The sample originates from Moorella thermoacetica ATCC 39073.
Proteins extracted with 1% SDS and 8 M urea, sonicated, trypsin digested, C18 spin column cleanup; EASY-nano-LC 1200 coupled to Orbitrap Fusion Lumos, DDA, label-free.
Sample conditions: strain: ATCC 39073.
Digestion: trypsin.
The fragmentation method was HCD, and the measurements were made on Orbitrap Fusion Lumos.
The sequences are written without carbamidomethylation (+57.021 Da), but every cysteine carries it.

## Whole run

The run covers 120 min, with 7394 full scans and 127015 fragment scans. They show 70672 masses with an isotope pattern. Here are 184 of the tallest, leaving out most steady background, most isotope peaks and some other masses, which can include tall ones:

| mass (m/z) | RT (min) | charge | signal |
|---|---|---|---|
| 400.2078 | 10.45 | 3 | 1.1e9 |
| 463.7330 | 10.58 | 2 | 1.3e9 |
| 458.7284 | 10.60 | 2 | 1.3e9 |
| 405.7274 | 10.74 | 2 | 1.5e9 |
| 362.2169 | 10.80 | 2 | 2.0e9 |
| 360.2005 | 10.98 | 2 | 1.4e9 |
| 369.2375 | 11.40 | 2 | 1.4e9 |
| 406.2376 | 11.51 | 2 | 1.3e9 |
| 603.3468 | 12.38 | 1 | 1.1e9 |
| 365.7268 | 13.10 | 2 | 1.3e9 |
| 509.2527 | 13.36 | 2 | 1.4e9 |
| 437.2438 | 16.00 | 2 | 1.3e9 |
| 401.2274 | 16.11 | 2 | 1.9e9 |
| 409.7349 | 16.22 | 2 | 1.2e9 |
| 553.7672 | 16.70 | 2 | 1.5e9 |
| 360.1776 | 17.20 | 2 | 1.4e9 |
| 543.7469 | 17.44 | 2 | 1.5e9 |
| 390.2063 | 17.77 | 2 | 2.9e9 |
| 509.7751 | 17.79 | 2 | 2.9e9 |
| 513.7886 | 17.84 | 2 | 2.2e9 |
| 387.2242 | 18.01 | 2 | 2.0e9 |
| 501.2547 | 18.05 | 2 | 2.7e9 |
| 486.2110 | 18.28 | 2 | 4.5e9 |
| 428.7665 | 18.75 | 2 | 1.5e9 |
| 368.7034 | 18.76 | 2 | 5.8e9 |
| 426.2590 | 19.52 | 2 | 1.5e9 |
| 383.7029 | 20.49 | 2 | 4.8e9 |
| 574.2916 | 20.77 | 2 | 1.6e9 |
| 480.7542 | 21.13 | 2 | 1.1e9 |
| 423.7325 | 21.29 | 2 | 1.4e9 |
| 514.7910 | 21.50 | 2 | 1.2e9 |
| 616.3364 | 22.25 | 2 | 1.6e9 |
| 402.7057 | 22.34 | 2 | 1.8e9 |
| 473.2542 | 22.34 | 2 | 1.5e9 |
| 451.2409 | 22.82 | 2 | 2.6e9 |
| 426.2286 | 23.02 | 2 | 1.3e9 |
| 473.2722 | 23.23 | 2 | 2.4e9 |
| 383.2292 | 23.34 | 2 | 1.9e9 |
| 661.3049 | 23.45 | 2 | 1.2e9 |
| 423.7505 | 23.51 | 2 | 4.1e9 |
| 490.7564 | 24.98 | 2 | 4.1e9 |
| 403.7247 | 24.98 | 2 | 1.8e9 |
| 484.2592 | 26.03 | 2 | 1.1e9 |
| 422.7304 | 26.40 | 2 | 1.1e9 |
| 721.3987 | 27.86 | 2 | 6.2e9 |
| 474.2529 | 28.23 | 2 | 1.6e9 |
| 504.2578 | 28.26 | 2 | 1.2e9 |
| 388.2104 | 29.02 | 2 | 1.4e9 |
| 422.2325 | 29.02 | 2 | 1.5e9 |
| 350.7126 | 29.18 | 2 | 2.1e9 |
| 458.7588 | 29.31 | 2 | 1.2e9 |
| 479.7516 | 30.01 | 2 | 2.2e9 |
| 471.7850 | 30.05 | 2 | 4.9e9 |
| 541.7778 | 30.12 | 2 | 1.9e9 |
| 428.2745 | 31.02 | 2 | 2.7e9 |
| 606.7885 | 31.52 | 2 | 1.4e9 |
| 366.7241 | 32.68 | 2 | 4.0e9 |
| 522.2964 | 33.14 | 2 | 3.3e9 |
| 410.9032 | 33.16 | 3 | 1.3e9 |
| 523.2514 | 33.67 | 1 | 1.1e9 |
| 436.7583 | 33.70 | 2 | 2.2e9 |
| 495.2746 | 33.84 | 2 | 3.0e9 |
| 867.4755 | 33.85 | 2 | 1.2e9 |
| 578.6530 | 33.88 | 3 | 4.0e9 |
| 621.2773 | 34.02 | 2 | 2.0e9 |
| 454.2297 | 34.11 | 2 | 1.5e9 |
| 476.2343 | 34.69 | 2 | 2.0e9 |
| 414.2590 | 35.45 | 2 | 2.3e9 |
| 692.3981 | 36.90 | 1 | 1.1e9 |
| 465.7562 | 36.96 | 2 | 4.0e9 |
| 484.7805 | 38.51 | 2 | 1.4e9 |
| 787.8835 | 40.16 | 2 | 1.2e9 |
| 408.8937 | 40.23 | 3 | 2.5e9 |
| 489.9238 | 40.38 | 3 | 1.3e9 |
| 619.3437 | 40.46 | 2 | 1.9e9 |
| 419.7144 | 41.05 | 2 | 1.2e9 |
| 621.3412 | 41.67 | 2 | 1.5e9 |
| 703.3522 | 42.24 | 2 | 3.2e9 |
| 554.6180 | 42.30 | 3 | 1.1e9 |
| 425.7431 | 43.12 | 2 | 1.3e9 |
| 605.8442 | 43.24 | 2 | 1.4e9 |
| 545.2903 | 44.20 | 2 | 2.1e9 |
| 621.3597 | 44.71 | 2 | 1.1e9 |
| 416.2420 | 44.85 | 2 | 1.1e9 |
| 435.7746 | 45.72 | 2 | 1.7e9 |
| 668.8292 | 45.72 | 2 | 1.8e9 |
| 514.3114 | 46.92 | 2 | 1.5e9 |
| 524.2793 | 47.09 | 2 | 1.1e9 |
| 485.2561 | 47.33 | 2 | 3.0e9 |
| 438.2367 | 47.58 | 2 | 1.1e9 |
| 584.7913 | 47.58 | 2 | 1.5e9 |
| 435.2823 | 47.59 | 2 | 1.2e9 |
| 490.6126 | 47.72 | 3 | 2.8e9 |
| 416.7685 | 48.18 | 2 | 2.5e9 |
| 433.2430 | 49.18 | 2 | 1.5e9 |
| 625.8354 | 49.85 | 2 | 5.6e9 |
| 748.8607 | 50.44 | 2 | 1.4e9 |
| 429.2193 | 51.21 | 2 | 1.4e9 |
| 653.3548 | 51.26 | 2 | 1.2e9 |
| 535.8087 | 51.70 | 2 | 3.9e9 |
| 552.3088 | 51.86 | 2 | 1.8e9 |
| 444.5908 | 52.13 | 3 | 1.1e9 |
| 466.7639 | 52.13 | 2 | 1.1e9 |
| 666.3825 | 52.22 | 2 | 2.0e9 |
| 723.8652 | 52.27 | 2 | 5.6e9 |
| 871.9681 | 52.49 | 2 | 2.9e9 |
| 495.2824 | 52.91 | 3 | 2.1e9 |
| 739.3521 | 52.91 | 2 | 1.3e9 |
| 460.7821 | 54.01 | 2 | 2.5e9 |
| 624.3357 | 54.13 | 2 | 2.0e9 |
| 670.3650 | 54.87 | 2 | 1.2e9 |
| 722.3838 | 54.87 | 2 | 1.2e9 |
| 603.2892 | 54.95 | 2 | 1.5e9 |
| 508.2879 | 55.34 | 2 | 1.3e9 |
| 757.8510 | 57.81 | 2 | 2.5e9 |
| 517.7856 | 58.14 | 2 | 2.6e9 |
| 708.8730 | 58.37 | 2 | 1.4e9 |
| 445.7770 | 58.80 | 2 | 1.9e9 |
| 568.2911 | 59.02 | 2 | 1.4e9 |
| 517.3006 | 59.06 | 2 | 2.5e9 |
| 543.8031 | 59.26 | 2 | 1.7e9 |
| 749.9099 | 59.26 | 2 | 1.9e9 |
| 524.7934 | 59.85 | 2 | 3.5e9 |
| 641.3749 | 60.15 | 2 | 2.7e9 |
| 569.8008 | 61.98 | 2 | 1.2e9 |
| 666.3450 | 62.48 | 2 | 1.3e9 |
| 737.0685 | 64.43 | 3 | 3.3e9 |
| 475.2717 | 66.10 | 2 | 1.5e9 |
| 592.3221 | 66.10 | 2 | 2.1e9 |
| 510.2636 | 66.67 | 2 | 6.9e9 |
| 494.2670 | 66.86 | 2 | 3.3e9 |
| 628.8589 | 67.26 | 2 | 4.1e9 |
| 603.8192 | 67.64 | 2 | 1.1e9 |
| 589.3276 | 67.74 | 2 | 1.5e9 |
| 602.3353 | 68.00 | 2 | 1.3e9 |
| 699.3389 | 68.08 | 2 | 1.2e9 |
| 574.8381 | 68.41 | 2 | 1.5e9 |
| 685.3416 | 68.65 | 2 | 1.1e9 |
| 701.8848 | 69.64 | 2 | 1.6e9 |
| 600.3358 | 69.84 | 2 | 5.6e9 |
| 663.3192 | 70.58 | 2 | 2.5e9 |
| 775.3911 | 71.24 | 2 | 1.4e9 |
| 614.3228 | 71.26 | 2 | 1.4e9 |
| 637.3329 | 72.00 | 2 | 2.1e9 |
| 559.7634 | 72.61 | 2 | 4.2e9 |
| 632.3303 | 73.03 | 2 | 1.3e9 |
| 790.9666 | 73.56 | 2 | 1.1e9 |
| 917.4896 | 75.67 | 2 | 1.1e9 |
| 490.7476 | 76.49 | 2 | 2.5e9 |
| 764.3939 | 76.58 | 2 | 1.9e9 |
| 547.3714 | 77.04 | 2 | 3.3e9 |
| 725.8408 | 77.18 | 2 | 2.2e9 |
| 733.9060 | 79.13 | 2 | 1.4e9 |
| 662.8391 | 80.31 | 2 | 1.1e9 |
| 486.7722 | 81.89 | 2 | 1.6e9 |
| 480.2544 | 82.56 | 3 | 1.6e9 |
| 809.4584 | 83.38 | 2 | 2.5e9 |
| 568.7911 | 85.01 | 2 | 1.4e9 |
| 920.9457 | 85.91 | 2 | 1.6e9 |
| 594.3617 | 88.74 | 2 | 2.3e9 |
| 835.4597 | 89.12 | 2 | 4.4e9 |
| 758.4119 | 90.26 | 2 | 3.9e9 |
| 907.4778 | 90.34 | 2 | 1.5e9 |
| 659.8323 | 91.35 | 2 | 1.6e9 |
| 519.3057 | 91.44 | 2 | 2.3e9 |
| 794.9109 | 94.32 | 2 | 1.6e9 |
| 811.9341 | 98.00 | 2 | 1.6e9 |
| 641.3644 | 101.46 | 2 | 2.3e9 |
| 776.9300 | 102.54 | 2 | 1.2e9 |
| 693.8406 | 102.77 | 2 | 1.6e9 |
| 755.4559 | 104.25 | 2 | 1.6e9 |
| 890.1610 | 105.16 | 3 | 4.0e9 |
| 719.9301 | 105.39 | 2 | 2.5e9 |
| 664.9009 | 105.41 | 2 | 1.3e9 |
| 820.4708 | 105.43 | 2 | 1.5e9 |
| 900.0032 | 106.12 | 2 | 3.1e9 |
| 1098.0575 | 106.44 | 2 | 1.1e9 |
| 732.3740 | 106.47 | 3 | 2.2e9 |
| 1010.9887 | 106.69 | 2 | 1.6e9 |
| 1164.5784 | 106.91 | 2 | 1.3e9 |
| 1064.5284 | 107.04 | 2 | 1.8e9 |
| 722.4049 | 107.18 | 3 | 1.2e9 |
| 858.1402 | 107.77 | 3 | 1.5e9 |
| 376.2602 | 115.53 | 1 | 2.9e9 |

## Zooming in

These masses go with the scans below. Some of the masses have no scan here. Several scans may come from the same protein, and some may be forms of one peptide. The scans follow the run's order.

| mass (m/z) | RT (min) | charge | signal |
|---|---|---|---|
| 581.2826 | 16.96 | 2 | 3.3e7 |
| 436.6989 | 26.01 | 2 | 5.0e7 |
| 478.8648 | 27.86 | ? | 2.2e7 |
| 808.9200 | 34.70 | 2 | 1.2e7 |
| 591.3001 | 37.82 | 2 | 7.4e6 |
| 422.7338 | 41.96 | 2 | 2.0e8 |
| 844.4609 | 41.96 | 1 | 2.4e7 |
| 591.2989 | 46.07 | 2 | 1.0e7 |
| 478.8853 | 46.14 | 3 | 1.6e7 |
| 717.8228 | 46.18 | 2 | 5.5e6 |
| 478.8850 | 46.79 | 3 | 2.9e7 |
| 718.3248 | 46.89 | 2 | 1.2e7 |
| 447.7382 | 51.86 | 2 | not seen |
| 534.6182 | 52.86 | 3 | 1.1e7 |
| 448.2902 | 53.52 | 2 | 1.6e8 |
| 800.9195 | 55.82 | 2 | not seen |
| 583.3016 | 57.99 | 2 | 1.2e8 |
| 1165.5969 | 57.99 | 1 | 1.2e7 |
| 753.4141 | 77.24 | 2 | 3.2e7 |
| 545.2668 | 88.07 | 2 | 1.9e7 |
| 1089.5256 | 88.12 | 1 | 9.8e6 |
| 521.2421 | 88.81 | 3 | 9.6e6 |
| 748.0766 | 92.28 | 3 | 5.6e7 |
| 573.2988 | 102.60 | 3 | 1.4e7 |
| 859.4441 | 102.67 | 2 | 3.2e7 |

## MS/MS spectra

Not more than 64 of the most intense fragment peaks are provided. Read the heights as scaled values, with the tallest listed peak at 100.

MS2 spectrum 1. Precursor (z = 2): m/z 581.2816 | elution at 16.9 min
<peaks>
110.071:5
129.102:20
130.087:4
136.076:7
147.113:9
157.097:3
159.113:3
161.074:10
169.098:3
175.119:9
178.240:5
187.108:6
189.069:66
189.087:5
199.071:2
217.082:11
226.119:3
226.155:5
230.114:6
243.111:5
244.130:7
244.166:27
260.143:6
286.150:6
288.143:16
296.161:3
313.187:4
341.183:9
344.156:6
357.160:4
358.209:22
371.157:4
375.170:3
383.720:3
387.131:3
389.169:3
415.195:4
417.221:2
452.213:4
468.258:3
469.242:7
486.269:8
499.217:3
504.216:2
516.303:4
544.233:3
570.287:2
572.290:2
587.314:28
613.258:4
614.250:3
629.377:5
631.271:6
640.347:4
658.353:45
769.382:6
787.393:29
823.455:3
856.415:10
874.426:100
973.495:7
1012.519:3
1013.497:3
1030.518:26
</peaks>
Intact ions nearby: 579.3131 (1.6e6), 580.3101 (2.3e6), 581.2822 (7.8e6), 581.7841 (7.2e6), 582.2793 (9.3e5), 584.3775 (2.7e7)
Ion assignments: {"y1": 147.113, "y2": 244.166, "y3": 358.209, "y4": 486.269, "y5": 587.314, "y6": 658.353, "y7": 787.393, "y8": 874.426, "y9": 973.495, "y10": 1030.518, "b2": 189.069, "b4": 375.170, "b5": 504.216, "y1-H2O": 129.102, "y1-NH3": 130.087, "y2-H2O": 226.155, "y3-NH3": 341.183, "y4-H2O": 468.258, "y4-NH3": 469.242, "y5-NH3": 570.287, "y6-H2O": 640.347, "y7-H2O": 769.382, "y8-H2O": 856.415, "y10-NH3": 1013.497, "b4-H2O": 357.160, "a2": 161.074, "a3": 260.143, "internal GV": 157.097, "internal VS-CO": 159.113, "internal VS-H2O": 169.098, "internal VS": 187.108, "internal SE-CO": 189.087, "internal SE-H2O": 199.071, "internal SE": 217.082, "internal GVS-H2O": 226.119, "internal TQ": 230.114, "internal QN": 243.111, "internal GVS": 244.130, "internal TQN": 344.156, "internal SEAT": 389.169, "internal ATQN": 415.195}
Match: MGVSEATQNPK - high

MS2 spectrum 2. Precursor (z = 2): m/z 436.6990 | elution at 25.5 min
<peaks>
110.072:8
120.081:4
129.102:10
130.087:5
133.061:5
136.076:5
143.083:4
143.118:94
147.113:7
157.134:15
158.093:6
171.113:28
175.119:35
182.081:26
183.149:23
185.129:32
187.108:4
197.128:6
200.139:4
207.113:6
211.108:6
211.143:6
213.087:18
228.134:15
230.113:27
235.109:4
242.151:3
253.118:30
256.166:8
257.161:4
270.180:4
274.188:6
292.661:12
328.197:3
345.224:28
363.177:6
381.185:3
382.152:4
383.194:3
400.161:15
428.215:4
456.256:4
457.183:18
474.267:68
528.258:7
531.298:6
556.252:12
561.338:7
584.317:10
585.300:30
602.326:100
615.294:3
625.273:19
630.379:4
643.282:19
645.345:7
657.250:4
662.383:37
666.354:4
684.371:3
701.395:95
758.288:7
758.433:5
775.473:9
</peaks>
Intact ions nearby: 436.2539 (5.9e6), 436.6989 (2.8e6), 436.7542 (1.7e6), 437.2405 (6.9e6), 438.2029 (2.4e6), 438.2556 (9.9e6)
Ion assignments: {"y1": 133.061, "y2": 230.113, "b3": 400.161, "b4": 457.183, "b5": 556.252, "b6": 643.282, "y2-NH3": 213.087, "b3-H2O": 382.152, "b6-H2O": 625.273, "a2": 235.109, "a5": 528.258, "immonium H": 110.072, "immonium F": 120.081}
Match: DFHGVSPN - high

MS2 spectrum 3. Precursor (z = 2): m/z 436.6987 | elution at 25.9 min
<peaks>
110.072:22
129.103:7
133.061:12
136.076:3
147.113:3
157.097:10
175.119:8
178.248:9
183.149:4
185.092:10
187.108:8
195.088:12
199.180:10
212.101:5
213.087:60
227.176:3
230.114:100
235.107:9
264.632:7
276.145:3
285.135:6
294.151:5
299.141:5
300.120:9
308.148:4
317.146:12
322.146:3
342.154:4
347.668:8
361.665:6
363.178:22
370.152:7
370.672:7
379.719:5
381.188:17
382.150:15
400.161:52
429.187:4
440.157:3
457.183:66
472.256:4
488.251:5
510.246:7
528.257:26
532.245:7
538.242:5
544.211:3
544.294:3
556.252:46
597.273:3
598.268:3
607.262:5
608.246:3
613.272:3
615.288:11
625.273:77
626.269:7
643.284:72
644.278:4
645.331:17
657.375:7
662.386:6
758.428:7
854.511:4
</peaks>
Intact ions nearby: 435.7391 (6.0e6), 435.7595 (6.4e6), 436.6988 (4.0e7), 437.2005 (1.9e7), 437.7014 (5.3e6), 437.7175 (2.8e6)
Same precursor as scan 2 and at about the same time. Shared peaks include scan 2's b3, b4, b5, b6, y1 and y2.
Ion assignments: {"y1": 133.061, "y2": 230.114, "y3": 317.146, "b3": 400.161, "b4": 457.183, "b5": 556.252, "b6": 643.284, "b6^2": 322.146, "b7^2": 370.672, "y2-H2O": 212.101, "y2-NH3": 213.087, "y3-NH3": 300.120, "b3-H2O": 382.150, "b5-H2O": 538.242, "b6-H2O": 625.273, "b7-H2O^2": 361.665, "a2": 235.107, "a4": 429.187, "a5": 528.257, "a6": 615.288, "internal GV-CO": 129.103, "internal GV": 157.097, "internal SP": 185.092, "internal VS": 187.108, "internal HG": 195.088, "internal FH": 285.135, "internal FHG": 342.154, "internal HGVS": 381.188, "immonium H": 110.072}
Match: DFHGVSPN - high

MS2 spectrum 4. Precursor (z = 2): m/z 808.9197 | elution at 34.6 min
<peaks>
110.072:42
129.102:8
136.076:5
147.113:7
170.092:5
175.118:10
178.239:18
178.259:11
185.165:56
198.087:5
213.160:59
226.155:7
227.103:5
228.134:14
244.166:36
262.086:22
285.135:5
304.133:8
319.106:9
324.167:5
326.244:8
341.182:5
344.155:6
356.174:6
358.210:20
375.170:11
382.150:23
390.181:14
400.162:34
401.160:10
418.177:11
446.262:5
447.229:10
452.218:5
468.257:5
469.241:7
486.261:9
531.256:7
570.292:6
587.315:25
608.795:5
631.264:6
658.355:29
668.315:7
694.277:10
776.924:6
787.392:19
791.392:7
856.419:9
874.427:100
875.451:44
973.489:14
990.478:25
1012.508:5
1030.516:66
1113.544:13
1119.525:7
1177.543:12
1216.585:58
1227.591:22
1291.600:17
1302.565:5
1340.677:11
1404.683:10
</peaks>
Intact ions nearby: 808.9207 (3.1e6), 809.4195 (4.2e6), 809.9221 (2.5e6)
Compared with scan 1, this peptide measures about 455.28 Da heavier. Recurring here: that scan's y1, y2, y3, y4, y6, y7, y8 and y9.
Ion assignments: {"y1": 147.113, "y2": 244.166, "y3": 358.210, "y4": 486.261, "y6": 658.355, "y7": 787.392, "y8": 874.427, "y9": 973.489, "y11": 1177.543, "y12": 1291.600, "y13": 1404.683, "b2": 213.160, "b3": 326.244, "b5": 587.315, "b10": 1030.516, "y1-H2O": 129.102, "y2-H2O": 226.155, "y3-NH3": 341.182, "y4-H2O": 468.257, "y4-NH3": 469.241, "y8-H2O": 856.419, "y12-CH4SO": 1227.591, "y13-CH4SO": 1340.677, "b5-NH3": 570.292, "b10-H2O": 1012.508, "b11-H2O": 1113.544, "a2": 185.165, "precursor-CH4SO^2": 776.924, "internal IN": 228.134, "internal NM(+15.99)": 262.086, "internal M(+15.99)GV": 304.133, "internal NM(+15.99)G": 319.106, "internal TQN": 344.155, "internal INM(+15.99)": 375.170, "internal NM(+15.99)GV": 418.177}
Match: IVINM(+15.99)GVSEATQNPK - high

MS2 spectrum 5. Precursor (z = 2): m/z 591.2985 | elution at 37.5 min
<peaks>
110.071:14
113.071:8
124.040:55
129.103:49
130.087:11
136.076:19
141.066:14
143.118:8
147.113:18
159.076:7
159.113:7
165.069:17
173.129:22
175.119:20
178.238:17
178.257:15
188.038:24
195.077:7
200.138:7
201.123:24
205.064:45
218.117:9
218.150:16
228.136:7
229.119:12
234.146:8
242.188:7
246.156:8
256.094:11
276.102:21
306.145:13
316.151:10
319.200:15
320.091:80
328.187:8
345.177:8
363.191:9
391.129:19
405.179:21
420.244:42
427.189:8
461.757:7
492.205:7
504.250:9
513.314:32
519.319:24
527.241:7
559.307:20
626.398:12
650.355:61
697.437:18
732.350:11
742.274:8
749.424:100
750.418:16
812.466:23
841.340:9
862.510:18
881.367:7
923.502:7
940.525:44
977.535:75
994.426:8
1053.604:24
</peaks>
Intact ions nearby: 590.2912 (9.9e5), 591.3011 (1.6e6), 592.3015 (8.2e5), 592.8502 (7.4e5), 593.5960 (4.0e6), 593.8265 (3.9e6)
Ion assignments: {"y1": 147.113, "y2": 218.150, "y3": 319.200, "y4": 420.244, "y5": 519.319, "y6": 650.355, "y7": 749.424, "y8": 862.510, "y9": 977.535, "b2": 205.064, "b3": 320.091, "y1-H2O": 129.103, "y1-NH3": 130.087, "y2-H2O": 200.138, "y2-NH3": 201.123, "b2-CH4SO": 141.066, "b3-CH4SO": 256.094, "internal DI": 229.119, "internal DIV": 328.187}
Match: GM(+15.99)DIVMVTTAK - high

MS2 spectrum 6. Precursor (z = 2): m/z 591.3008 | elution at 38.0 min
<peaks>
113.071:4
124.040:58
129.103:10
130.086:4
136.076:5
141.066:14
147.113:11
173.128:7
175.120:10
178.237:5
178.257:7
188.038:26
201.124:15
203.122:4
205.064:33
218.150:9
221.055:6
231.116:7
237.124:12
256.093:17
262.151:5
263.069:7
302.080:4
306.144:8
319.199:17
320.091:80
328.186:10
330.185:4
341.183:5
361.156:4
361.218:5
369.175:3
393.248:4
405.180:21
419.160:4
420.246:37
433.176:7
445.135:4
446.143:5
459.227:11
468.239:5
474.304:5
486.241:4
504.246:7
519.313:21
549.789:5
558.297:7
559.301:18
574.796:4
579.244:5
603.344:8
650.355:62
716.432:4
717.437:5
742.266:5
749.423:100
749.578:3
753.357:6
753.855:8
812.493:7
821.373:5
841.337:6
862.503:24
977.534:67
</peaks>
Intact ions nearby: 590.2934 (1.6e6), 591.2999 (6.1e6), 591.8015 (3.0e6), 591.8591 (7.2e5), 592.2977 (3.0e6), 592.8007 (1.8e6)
The same precursor as scan 5. Recurring here: scan 5's y2, y3, y4, y5, y6, y7, y8 and y9.
Ion assignments: {"y1": 147.113, "y2": 218.150, "y3": 319.199, "y4": 420.246, "y5": 519.313, "y6": 650.355, "y7": 749.423, "y8": 862.503, "y9": 977.534, "b2": 205.064, "b3": 320.091, "b4": 433.176, "y1-H2O": 129.103, "y1-NH3": 130.086, "y2-NH3": 201.124, "b2-CH4SO": 141.066, "b3-CH4SO": 256.093, "b3-H2O": 302.080, "b4-CH4SO": 369.175, "a4": 405.180, "precursor-CH4SO^2": 559.301, "internal VM-CO": 203.122, "internal VM": 231.116, "internal M(+15.99)D": 263.069, "internal DIV": 328.186, "internal VMV": 330.185, "internal DIVM": 459.227}
Match: GM(+15.99)DIVMVTTAK - high
Apparently also in the isolation window: EGEM(+15.99)IEIVSR (2+), giving y1 175.120, y2 262.151, y3 361.218, y4 474.304, y5 603.344, y6 716.432

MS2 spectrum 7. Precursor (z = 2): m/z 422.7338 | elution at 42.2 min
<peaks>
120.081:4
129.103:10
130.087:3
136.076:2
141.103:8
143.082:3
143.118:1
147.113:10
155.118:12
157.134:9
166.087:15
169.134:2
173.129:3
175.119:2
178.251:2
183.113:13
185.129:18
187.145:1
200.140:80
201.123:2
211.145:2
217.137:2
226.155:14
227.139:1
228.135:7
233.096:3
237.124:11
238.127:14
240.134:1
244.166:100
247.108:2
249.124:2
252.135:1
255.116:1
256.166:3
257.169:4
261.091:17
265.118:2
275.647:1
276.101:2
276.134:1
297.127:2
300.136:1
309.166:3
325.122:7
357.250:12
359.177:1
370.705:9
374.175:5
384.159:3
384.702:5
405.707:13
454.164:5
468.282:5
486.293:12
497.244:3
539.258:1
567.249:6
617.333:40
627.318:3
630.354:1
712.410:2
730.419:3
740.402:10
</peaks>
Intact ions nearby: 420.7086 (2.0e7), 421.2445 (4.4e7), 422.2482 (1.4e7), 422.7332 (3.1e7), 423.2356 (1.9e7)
Ion assignments: {"y1": 147.113, "y2": 244.166, "y3": 357.250, "y4": 486.293, "y5": 617.333, "y6": 730.419, "b2": 228.135, "b3": 359.177, "y1-H2O": 129.103, "y1-NH3": 130.087, "y2-H2O": 226.155, "y2-NH3": 227.139, "y4-H2O": 468.282, "y6-H2O": 712.410, "a2": 200.140, "internal IP": 211.145, "internal ME-CO": 233.096, "internal ME": 261.091, "internal IME": 374.175}
Match: NIMEIPK - high

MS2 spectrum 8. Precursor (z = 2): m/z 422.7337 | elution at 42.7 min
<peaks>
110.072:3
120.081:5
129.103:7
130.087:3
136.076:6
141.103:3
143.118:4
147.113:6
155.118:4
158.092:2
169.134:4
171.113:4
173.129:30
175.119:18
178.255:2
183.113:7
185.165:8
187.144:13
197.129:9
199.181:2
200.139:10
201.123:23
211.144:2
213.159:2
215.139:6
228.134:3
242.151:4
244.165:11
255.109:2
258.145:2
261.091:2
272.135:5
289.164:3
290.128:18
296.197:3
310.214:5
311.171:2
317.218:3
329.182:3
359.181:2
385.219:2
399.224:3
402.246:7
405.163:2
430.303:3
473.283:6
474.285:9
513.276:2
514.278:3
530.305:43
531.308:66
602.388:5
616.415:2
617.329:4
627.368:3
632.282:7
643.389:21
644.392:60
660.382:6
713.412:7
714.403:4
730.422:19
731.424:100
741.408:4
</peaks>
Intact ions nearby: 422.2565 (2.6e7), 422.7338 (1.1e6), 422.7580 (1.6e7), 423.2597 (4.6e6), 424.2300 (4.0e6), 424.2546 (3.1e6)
Same precursor as scan 7. Shared peaks include scan 7's b2, b3, y1, y2, y5 and y6.
Ion assignments: {"y1": 147.113, "y2": 244.165, "y5": 617.329, "y6": 730.422, "b2": 228.134, "b3": 359.181, "y1-H2O": 129.103, "y1-NH3": 130.087, "a2": 200.139}
Match: NIMEIPK - fairly high
Apparently also in the isolation window: ISLGALNR (2+), giving y1 175.119, b2 201.123, y2 289.164, y3 402.246, y4 473.283, y5 530.305, y6 643.389

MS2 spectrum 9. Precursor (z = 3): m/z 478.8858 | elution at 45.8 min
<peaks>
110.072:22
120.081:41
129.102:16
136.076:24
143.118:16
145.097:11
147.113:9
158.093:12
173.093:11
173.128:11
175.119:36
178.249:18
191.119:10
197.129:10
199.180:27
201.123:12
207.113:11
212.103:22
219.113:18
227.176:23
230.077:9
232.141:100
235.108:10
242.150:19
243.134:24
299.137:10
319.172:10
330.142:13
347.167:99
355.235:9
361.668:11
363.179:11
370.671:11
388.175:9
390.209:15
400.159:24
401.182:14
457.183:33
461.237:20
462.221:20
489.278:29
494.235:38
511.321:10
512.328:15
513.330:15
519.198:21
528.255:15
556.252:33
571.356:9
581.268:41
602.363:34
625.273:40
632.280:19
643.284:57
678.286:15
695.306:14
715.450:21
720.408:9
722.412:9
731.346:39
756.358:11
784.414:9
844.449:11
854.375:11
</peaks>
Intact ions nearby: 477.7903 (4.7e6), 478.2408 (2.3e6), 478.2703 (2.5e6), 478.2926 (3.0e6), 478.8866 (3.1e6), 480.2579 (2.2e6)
Against scan 2, the neutral mass is about 562.25 Da heavier. Recurring here: that scan's b3, b4, b5 and b6. Moved by the same mass: scan 2's y1 to 695.306 (y6 here).
Ion assignments: {"y1": 175.119, "y2": 232.141, "y3": 347.167, "y4": 494.235, "y5": 581.268, "y6": 695.306, "b3": 400.159, "b4": 457.183, "b5": 556.252, "b6": 643.284, "b7^2": 370.671, "b8": 854.375, "y1-NH3": 158.093, "y3-NH3": 330.142, "y6-NH3": 678.286, "y7-NH3^2": 388.175, "b6-H2O": 625.273, "b7-H2O^2": 361.668, "a2": 235.108, "a5": 528.255, "internal PN": 212.103, "internal SPN": 299.137, "immonium H": 110.072, "immonium F": 120.081}
Match: DFHGVSPNSFDGR - high

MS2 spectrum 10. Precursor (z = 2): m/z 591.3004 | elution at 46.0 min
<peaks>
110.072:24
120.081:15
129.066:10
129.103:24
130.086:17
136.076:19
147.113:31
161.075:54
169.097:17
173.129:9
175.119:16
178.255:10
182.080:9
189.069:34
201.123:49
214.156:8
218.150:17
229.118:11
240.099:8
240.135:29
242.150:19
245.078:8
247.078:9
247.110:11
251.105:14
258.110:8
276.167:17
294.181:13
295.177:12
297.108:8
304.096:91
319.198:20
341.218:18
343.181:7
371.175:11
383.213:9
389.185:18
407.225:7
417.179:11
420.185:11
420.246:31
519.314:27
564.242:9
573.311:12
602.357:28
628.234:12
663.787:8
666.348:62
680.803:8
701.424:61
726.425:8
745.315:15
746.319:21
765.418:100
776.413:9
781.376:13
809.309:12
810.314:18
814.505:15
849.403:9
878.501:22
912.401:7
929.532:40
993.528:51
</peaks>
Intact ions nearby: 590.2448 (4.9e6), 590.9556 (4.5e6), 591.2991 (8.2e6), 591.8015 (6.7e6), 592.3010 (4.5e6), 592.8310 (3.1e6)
The same precursor as scan 6, but 8 min later. A modification may sit on another residue here, which would move the fragments between the two sites. The peaks in common include that scan's y1, y2, y3, y4 and y5.
Ion assignments: {"y1": 147.113, "y2": 218.150, "y3": 319.198, "y4": 420.246, "y5": 519.314, "y6": 666.348, "y7": 765.418, "y7^2": 383.213, "y8": 878.501, "y9": 993.528, "b2": 189.069, "b3": 304.096, "b4": 417.179, "y1-H2O": 129.103, "y1-NH3": 130.086, "y2-NH3": 201.123, "y7-CH4SO": 701.424, "y8-CH4SO": 814.505, "y9-CH4SO": 929.532, "a2": 161.075, "a4": 389.185, "internal DI": 229.118, "internal VM(+15.99)": 247.110}
Match: GMDIVM(+15.99)VTTAK - high

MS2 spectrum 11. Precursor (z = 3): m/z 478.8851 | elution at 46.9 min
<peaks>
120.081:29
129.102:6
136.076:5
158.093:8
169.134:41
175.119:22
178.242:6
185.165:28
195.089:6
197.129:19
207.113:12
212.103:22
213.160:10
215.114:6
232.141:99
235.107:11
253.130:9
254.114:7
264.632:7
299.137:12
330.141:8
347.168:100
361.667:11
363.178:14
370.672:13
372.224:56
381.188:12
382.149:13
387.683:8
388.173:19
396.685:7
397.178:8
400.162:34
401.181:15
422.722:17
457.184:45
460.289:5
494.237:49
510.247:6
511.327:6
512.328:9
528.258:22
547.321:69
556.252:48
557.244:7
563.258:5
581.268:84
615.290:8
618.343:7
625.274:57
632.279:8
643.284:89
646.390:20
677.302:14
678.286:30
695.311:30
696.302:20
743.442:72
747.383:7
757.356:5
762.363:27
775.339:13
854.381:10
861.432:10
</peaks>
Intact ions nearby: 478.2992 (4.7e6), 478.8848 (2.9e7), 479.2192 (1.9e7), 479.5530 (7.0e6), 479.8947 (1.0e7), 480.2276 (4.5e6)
The same precursor as scan 9. The peaks in common include scan 9's b7^2, b8, y1, y2, y3, y4, y5 and y6.
Ion assignments: {"y1": 175.119, "y2": 232.141, "y3": 347.168, "y4": 494.237, "y5": 581.268, "y6": 695.311, "y7^2": 396.685, "b3": 400.162, "b4": 457.184, "b5": 556.252, "b6": 643.284, "b7^2": 370.672, "b8": 854.381, "y1-NH3": 158.093, "y2-NH3": 215.114, "y3-NH3": 330.141, "y5-H2O": 563.258, "y6-H2O": 677.302, "y6-NH3": 678.286, "y7-NH3": 775.339, "y7-H2O^2": 387.683, "y7-NH3^2": 388.173, "b3-H2O": 382.149, "b6-H2O": 625.274, "b7-H2O^2": 361.667, "a2": 235.107, "a5": 528.258, "a6": 615.290, "internal HG": 195.089, "internal PN": 212.103, "internal SPN": 299.137, "internal HGVS": 381.188, "immonium F": 120.081}
Match: DFHGVSPNSFDGR - high
Apparently also in the isolation window: VLPVSALTR (2+), giving b2 213.160, y4 460.289, y5 547.321, y6 646.390, y7 743.442

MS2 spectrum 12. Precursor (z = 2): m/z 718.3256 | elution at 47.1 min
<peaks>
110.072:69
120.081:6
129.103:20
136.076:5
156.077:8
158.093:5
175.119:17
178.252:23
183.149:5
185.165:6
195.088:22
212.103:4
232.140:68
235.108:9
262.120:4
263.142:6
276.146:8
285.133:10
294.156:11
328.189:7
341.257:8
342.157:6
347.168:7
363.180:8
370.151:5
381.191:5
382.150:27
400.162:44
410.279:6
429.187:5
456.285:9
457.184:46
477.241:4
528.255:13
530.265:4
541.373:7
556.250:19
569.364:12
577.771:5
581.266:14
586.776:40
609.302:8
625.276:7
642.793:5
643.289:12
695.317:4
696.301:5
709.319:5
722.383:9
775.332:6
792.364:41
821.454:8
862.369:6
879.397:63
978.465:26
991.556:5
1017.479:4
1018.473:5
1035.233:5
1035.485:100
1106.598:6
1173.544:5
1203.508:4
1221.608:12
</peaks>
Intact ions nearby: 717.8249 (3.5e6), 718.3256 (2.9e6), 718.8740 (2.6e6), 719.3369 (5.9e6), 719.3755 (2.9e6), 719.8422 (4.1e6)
Ion assignments: {"y1": 175.119, "y2": 232.140, "y3": 347.168, "y5": 581.266, "y6": 695.317, "y7": 792.364, "y8": 879.397, "y9": 978.465, "y10": 1035.485, "y11^2": 586.776, "b3": 400.162, "b4": 457.184, "b5": 556.250, "b6": 643.289, "b11": 1203.508, "y1-NH3": 158.093, "y7-NH3": 775.332, "y8-NH3": 862.369, "y10-H2O": 1017.479, "y11-H2O^2": 577.771, "b3-H2O": 382.150, "b6-H2O": 625.276, "a2": 235.108, "a4": 429.187, "a5": 528.255, "internal HG": 195.088, "internal PN": 212.103, "internal FH": 285.133, "internal HGV": 294.156, "internal FHG": 342.157, "internal HGVS": 381.191, "immonium H": 110.072, "immonium F": 120.081, "y10-H2O iso1": 1018.473}
Match: DFHGVSPNSFDGR via the M+1 peak - high

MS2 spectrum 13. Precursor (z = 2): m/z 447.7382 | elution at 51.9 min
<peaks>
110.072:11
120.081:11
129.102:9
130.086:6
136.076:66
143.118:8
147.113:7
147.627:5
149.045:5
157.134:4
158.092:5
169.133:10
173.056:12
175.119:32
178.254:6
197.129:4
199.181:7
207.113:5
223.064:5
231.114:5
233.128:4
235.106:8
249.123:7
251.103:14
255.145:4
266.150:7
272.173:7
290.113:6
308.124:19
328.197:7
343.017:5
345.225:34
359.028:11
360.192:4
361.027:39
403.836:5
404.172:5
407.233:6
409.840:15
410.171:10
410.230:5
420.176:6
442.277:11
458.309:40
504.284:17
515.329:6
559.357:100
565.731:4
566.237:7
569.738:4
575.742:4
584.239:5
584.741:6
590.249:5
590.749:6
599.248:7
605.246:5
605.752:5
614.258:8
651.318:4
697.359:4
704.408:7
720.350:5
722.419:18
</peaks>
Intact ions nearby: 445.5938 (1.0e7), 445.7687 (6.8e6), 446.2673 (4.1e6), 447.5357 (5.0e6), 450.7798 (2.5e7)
Ion assignments: {"y1": 175.119, "y3": 345.225, "y4": 458.309, "y5": 559.357, "y6": 722.419, "b2": 173.056, "b7": 720.350, "y1-NH3": 158.092, "y3-NH3": 328.197, "y6-H2O": 704.408, "b6-NH3": 590.249, "a3": 308.124, "immonium Y": 136.076}
Match: GN(+0.98)YTLGIR - fairly high

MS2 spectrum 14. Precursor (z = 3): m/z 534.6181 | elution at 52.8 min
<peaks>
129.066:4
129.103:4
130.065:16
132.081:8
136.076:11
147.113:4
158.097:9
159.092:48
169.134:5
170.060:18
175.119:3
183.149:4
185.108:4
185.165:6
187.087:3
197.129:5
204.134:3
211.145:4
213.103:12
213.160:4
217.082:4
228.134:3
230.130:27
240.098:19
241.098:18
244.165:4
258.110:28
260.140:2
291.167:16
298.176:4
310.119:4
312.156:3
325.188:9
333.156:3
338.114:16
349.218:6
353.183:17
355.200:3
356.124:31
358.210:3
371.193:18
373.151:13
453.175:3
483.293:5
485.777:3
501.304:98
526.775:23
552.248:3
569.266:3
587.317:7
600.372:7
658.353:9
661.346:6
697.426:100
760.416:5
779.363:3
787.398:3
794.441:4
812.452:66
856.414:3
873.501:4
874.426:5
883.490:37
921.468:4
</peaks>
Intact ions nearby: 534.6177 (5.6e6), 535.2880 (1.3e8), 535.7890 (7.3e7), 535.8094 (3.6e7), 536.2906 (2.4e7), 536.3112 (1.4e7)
Ion assignments: {"y1": 147.113, "y2": 244.165, "y3": 358.210, "y5": 587.317, "y6": 658.353, "y7": 787.398, "y8": 874.426, "b2": 213.160, "y1-H2O": 129.103, "y8-H2O": 856.414, "a2": 185.165}
Match: IVINMGVSEATQNPK via the M+1 peak - fairly high

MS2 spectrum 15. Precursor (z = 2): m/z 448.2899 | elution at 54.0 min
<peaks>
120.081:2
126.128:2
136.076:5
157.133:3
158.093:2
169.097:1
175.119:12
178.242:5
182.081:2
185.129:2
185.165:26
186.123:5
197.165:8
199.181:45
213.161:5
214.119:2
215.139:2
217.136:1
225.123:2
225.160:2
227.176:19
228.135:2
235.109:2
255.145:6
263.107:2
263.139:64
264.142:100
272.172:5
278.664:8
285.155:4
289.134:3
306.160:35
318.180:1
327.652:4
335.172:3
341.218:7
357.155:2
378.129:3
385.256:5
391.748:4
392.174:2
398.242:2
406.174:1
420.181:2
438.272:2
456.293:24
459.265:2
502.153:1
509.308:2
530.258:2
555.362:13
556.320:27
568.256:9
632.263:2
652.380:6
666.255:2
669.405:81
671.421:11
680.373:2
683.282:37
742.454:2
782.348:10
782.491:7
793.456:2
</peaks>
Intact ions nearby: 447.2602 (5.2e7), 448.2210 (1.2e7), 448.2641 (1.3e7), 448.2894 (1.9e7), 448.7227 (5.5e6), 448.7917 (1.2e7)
Ion assignments: {"y1": 175.119, "y2": 272.172, "y3": 385.256, "y4": 456.293, "y5": 555.362, "y6": 669.405, "y7": 782.491, "y7^2": 391.748, "b2": 227.176, "b3": 341.218, "y1-NH3": 158.093, "y2-NH3": 255.145, "y6-NH3": 652.380, "a2": 199.181, "internal NVA": 285.155, "internal INVA": 398.242}
Match: LINVALPR - high

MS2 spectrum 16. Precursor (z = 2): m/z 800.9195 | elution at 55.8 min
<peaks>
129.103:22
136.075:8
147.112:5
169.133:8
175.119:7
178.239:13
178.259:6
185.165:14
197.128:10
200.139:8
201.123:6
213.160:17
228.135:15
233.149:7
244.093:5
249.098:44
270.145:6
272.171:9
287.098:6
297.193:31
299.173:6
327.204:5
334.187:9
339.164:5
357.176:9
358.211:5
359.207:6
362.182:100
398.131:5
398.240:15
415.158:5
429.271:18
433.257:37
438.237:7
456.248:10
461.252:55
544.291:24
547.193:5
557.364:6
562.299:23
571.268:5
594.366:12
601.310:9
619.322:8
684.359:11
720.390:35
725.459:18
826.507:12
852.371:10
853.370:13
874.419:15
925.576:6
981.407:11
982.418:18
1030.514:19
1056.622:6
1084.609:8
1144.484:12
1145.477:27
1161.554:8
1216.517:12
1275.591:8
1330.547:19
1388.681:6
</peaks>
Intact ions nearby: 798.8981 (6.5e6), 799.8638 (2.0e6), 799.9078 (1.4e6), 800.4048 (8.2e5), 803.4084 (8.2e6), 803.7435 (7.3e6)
Against scan 4, the neutral mass is about 16.00 Da lighter. Shared peaks include scan 4's b2, y1, y3 and y8. Moved by the same mass: that scan's y11 to 1161.554, y12 to 1275.591, y13 to 1388.681.
Ion assignments: {"y1": 147.112, "y3": 358.211, "y8": 874.419, "y10": 1030.514, "y11": 1161.554, "y12": 1275.591, "y13": 1388.681, "b2": 213.160, "y1-H2O": 129.103, "a2": 185.165}
Match: IVINMGVSEATQNPK - fairly high

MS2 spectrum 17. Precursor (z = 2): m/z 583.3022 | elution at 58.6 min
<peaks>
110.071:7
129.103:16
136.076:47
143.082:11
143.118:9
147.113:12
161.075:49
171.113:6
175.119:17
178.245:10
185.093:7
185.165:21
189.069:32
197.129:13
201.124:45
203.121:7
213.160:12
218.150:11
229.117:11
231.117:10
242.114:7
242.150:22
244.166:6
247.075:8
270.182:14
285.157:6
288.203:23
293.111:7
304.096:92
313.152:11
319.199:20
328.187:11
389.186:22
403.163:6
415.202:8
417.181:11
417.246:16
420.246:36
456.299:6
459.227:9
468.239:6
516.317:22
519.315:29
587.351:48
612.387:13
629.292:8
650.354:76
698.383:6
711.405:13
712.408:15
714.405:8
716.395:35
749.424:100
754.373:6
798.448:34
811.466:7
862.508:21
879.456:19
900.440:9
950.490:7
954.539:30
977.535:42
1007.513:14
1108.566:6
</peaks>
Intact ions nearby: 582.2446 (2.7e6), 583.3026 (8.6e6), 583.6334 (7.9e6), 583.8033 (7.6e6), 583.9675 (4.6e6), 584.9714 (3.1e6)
Against scan 5, the neutral mass is about 15.99 Da lighter. Shared peaks include that scan's y2, y3, y4, y5, y6, y7, y8 and y9. Moved by the same mass: scan 5's b2 to 189.069, b3 to 304.096.
Ion assignments: {"y1": 147.113, "y2": 218.150, "y3": 319.199, "y4": 420.246, "y5": 519.315, "y6": 650.354, "y7": 749.424, "y8": 862.508, "y9": 977.535, "y10": 1108.566, "b2": 189.069, "b3": 304.096, "b4": 417.181, "y1-H2O": 129.103, "y2-NH3": 201.124, "a2": 161.075, "a4": 389.186, "internal IV-CO": 185.165, "internal VM-CO": 203.121, "internal IV": 213.160, "internal DI": 229.117, "internal VM": 231.117, "internal MD": 247.075, "internal DIV": 328.187, "internal MDIV": 459.227}
Match: GMDIVMVTTAK - high

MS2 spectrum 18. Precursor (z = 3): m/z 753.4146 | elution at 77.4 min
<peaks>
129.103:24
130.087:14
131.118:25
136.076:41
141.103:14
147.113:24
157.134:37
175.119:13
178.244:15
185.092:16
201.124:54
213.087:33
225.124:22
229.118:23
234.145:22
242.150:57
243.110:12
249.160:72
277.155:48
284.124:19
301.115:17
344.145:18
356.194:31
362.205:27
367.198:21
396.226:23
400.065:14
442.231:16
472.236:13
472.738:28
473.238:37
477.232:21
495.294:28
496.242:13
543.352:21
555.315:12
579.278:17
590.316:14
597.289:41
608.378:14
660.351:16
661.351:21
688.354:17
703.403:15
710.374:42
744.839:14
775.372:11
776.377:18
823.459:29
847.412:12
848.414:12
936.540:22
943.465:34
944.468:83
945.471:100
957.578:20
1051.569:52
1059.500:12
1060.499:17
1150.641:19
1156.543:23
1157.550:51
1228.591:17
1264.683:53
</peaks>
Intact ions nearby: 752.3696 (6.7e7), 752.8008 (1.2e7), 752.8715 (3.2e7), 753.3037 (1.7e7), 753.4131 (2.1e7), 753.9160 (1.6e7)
Ion assignments: {"y1": 147.113, "y5": 543.352, "y9": 957.578, "y1-H2O": 129.103, "y1-NH3": 130.087, "a2": 157.134}
Match: AIDNAVQDLM(+15.99)TITGQKPVVTK - low
Apparently also in the isolation window: IQNVDLIITEGYK (2+), giving b2 242.150, b3 356.194, y3 367.198, y4 496.242, y5 597.289, y6 710.374, y7 823.459, y8 936.540, y9 1051.569, y10 1150.641, y11 1264.683

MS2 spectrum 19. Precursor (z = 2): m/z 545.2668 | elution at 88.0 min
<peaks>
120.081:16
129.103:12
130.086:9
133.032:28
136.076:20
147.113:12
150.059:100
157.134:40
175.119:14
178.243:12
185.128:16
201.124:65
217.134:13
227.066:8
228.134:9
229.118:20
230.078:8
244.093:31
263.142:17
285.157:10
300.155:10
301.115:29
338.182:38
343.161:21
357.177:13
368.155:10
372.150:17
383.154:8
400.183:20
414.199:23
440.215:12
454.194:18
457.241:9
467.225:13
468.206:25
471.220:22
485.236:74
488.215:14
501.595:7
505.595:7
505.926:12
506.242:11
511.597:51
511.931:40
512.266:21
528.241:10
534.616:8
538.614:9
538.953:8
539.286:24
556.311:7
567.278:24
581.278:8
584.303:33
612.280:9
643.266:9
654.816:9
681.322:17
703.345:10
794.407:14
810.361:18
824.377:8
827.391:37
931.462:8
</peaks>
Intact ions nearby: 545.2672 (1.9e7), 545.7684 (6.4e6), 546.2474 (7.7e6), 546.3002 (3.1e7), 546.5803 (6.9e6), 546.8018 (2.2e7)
Ion assignments: {"y1": 150.059, "y2": 263.142, "b2": 185.128, "b3": 300.155, "b4": 414.199, "b5": 485.236, "b6": 584.303, "b8": 827.391, "y4-H2O": 488.215, "b5-H2O": 467.225, "b5-NH3": 468.206, "b6-NH3": 567.278, "b8-NH3": 810.361, "a2": 157.134, "a5": 457.241, "a6": 556.311, "internal NAV": 285.157, "internal DNA": 301.115, "internal IDN": 343.161, "internal QDL": 357.177, "internal DNAV": 400.183}
Match: AIDNAVQDLM - high

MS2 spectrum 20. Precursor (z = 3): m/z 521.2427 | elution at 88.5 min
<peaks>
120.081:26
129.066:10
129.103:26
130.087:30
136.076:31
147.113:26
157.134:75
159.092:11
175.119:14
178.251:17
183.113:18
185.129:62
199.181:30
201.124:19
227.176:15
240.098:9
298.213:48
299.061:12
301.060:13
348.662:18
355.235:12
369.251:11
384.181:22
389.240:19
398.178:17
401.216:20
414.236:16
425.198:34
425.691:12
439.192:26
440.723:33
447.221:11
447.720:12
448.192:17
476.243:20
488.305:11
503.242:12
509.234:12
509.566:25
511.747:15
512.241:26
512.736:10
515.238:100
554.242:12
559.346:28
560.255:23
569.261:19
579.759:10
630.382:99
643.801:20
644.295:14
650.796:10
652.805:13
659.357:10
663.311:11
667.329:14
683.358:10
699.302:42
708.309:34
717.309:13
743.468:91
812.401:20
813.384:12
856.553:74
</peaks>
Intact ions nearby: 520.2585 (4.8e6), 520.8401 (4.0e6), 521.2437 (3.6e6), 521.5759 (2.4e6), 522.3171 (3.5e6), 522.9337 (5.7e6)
Ion assignments: {"y1": 147.113, "y3": 425.198, "y4": 554.242, "y5": 667.329, "y10^2": 652.805, "y1-H2O": 129.103, "y1-NH3": 130.087, "y10-H2O^2": 643.801, "y10-NH3^2": 644.295, "b2-H2O": 240.098, "precursor-H2O^3": 515.238, "internal QLI": 355.235, "immonium F": 120.081, "immonium Y": 136.076}
Match: EQLIFPEIEYDK and a calcium ion in place of two protons (+37.947 Da), position not fixed by the fragments - low

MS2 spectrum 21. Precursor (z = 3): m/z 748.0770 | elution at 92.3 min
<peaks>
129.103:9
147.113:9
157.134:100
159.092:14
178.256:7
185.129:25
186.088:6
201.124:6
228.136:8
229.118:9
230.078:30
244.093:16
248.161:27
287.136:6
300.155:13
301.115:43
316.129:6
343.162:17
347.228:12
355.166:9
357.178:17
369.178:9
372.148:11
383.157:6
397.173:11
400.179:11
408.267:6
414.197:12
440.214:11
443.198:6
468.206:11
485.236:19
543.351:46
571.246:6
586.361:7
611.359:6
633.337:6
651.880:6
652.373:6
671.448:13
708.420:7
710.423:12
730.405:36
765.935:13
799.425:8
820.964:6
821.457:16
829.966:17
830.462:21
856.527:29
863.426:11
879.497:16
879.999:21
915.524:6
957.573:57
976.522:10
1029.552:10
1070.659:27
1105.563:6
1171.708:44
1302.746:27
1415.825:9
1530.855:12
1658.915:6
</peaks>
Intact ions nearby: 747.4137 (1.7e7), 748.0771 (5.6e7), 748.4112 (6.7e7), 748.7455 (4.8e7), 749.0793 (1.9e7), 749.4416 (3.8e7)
Against scan 19, the neutral mass is about 1152.69 Da heavier. Recurring here: that scan's b2, b3, b4 and b5. Moved by the same mass: scan 19's y1 to 1302.746 (y12 here), y2 to 1415.825 (y13 here).
Ion assignments: {"y1": 147.113, "y2": 248.161, "y3": 347.228, "y5": 543.351, "y6": 671.448, "y8": 856.527, "y9": 957.573, "y10": 1070.659, "y11": 1171.708, "y11^2": 586.361, "y12": 1302.746, "y12^2": 651.880, "y13": 1415.825, "y13^2": 708.420, "y14": 1530.855, "y14^2": 765.935, "y15": 1658.915, "y15^2": 829.966, "y16^2": 879.497, "y19^2": 1029.552, "b2": 185.129, "b3": 300.155, "b4": 414.197, "b5": 485.236, "y1-H2O": 129.103, "y15-H2O^2": 820.964, "y15-NH3^2": 821.457, "b4-NH3": 397.173, "b5-NH3": 468.206, "a2": 157.134, "internal NA": 186.088, "internal VT": 201.124, "internal VQ": 228.136, "internal ID": 229.118, "internal DN": 230.078, "internal QD": 244.093, "internal TGQ": 287.136, "internal DNA": 301.115, "internal IDN": 343.162, "internal QDL": 357.178, "y15^2 iso1": 830.462, "y16^2 iso1": 879.999}
Match: AIDNAVQDLMTITGQKPVVTK - high

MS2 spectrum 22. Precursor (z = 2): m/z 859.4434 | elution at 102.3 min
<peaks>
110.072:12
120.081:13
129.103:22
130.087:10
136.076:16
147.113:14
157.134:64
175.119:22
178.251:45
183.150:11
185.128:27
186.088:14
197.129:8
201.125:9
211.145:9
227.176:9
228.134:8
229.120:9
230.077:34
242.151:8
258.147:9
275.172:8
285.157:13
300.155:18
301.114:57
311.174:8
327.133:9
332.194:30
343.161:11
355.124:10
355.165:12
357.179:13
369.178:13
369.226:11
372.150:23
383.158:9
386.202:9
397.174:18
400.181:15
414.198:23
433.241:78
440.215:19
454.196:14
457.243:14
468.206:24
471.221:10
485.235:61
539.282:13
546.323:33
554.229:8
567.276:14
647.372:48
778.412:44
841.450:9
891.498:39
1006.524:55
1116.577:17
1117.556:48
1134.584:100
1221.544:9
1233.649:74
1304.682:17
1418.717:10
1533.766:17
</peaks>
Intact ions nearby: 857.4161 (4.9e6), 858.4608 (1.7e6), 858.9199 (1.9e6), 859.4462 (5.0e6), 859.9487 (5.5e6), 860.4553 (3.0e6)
Compared with scan 21, the neutral mass is about 524.34 Da lighter. Recurring here: that scan's b2, b3, b4, b5 and y1. Shifted by that mass: scan 21's y8 to 332.194 (y3 here), y9 to 433.241 (y4 here), y10 to 546.323 (y5 here), y11 to 647.372 (y6 here), y12 to 778.412 (y7 here).
Ion assignments: {"y1": 147.113, "y2": 275.172, "y3": 332.194, "y4": 433.241, "y5": 546.323, "y6": 647.372, "y7": 778.412, "y8": 891.498, "y9": 1006.524, "y10": 1134.584, "y11": 1233.649, "y12": 1304.682, "y14": 1533.766, "b2": 185.128, "b3": 300.155, "b4": 414.198, "b5": 485.235, "y1-H2O": 129.103, "y1-NH3": 130.087, "y2-NH3": 258.147, "y10-H2O": 1116.577, "y10-NH3": 1117.556, "b4-NH3": 397.174, "b5-NH3": 468.206, "b6-NH3": 567.276, "a2": 157.134, "a4": 386.202, "a5": 457.243, "internal NA": 186.088, "internal ID-CO": 201.125, "internal VQ": 228.134, "internal ID": 229.120, "internal DN": 230.077, "internal NAV": 285.157, "internal DNA": 301.114, "internal IDN": 343.161, "internal QDL": 357.179, "internal DNAV": 400.181}
Match: AIDNAVQDLMTITGQK - high

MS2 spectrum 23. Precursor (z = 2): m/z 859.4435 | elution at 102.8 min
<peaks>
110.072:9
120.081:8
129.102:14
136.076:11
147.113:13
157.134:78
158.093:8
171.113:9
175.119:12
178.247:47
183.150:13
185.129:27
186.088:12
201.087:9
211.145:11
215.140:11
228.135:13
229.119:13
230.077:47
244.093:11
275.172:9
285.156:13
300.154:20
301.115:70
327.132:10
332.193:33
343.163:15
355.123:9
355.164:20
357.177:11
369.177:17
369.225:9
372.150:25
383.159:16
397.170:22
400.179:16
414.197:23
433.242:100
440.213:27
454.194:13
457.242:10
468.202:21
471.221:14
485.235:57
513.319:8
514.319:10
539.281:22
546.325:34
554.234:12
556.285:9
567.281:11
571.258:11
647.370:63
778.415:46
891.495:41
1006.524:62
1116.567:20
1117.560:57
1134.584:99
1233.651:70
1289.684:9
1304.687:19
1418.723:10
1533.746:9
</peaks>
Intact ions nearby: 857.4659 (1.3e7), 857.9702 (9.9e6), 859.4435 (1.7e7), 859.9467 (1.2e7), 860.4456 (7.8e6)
The same precursor as scan 22 and at about the same time. Shared peaks include scan 22's y6, y7, y8, y9, y10, y11, y12 and y14.
Ion assignments: {"y1": 147.113, "y2": 275.172, "y3": 332.193, "y4": 433.242, "y5": 546.325, "y6": 647.370, "y7": 778.415, "y8": 891.495, "y9": 1006.524, "y10": 1134.584, "y11": 1233.651, "y12": 1304.687, "y13": 1418.723, "y14": 1533.746, "b2": 185.129, "b3": 300.154, "b4": 414.197, "b5": 485.235, "y1-H2O": 129.102, "y10-H2O": 1116.567, "y10-NH3": 1117.560, "b4-NH3": 397.170, "b6-NH3": 567.281, "a2": 157.134, "a5": 457.242, "internal NA-CO": 158.093, "internal AV": 171.113, "internal NA": 186.088, "internal TI": 215.140, "internal VQ": 228.135, "internal ID": 229.119, "internal DN": 230.077, "internal QD": 244.093, "internal NAV": 285.156, "internal DNA": 301.115, "internal IDN": 343.163, "internal QDL": 357.177}
Match: AIDNAVQDLMTITGQK - high

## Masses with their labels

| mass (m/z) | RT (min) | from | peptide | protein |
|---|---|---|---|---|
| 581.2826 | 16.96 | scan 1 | MGVSEATQNPK | rplE |
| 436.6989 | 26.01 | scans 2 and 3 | DFHGVSPN | rplE |
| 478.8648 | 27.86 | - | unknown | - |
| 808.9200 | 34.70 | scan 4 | IVINM(+15.99)GVSEATQNPK | rplE |
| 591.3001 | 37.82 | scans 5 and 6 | GM(+15.99)DIVMVTTAK | rplE |
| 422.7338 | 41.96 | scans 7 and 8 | NIMEIPK | rplE |
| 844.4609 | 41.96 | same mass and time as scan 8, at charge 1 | NIMEIPK | rplE |
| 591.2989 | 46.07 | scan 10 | GMDIVM(+15.99)VTTAK | rplE |
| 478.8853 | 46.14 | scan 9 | DFHGVSPNSFDGR | rplE |
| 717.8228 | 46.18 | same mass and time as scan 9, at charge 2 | DFHGVSPNSFDGR | rplE |
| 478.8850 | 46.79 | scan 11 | DFHGVSPNSFDGR | rplE |
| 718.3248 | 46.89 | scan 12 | DFHGVSPNSFDGR via the M+1 peak | rplE |
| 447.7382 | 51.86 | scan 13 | GN(+0.98)YTLGIR | rplE |
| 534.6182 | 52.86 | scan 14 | IVINMGVSEATQNPK via the M+1 peak | rplE |
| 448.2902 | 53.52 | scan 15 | LINVALPR | rplE |
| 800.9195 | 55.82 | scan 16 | IVINMGVSEATQNPK | rplE |
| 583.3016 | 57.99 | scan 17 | GMDIVMVTTAK | rplE |
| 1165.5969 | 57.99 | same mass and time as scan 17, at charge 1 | GMDIVMVTTAK | rplE |
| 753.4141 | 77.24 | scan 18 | AIDNAVQDLM(+15.99)TITGQKPVVTK (uncertain) | rplE, if the peptide is right |
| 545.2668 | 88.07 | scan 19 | AIDNAVQDLM | rplE |
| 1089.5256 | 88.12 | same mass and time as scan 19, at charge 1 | AIDNAVQDLM | rplE |
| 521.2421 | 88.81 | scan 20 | EQLIFPEIEYDK plus a calcium ion in place of two protons (+37.947 Da), site not determined (only a guess) | rplE, if the peptide is right |
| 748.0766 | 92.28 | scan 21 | AIDNAVQDLMTITGQKPVVTK | rplE |
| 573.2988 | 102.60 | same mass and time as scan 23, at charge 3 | AIDNAVQDLMTITGQK | rplE |
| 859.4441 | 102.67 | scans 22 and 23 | AIDNAVQDLMTITGQK | rplE |

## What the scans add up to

- Scans 1, 2, 3, 4, 5, 6, 7, 8, 9, 10, 11, 12, 13, 14, 15, 16, 17, 19, 21, 22 and 23: 11 peptides of Large ribosomal subunit protein uL5 (rplE, Q2RFQ9). These scans cover residues 24-30, 34-69, 103-110, 113-133 and 151-161 of its 180 residues. Scans 18 and 20 may belong here too.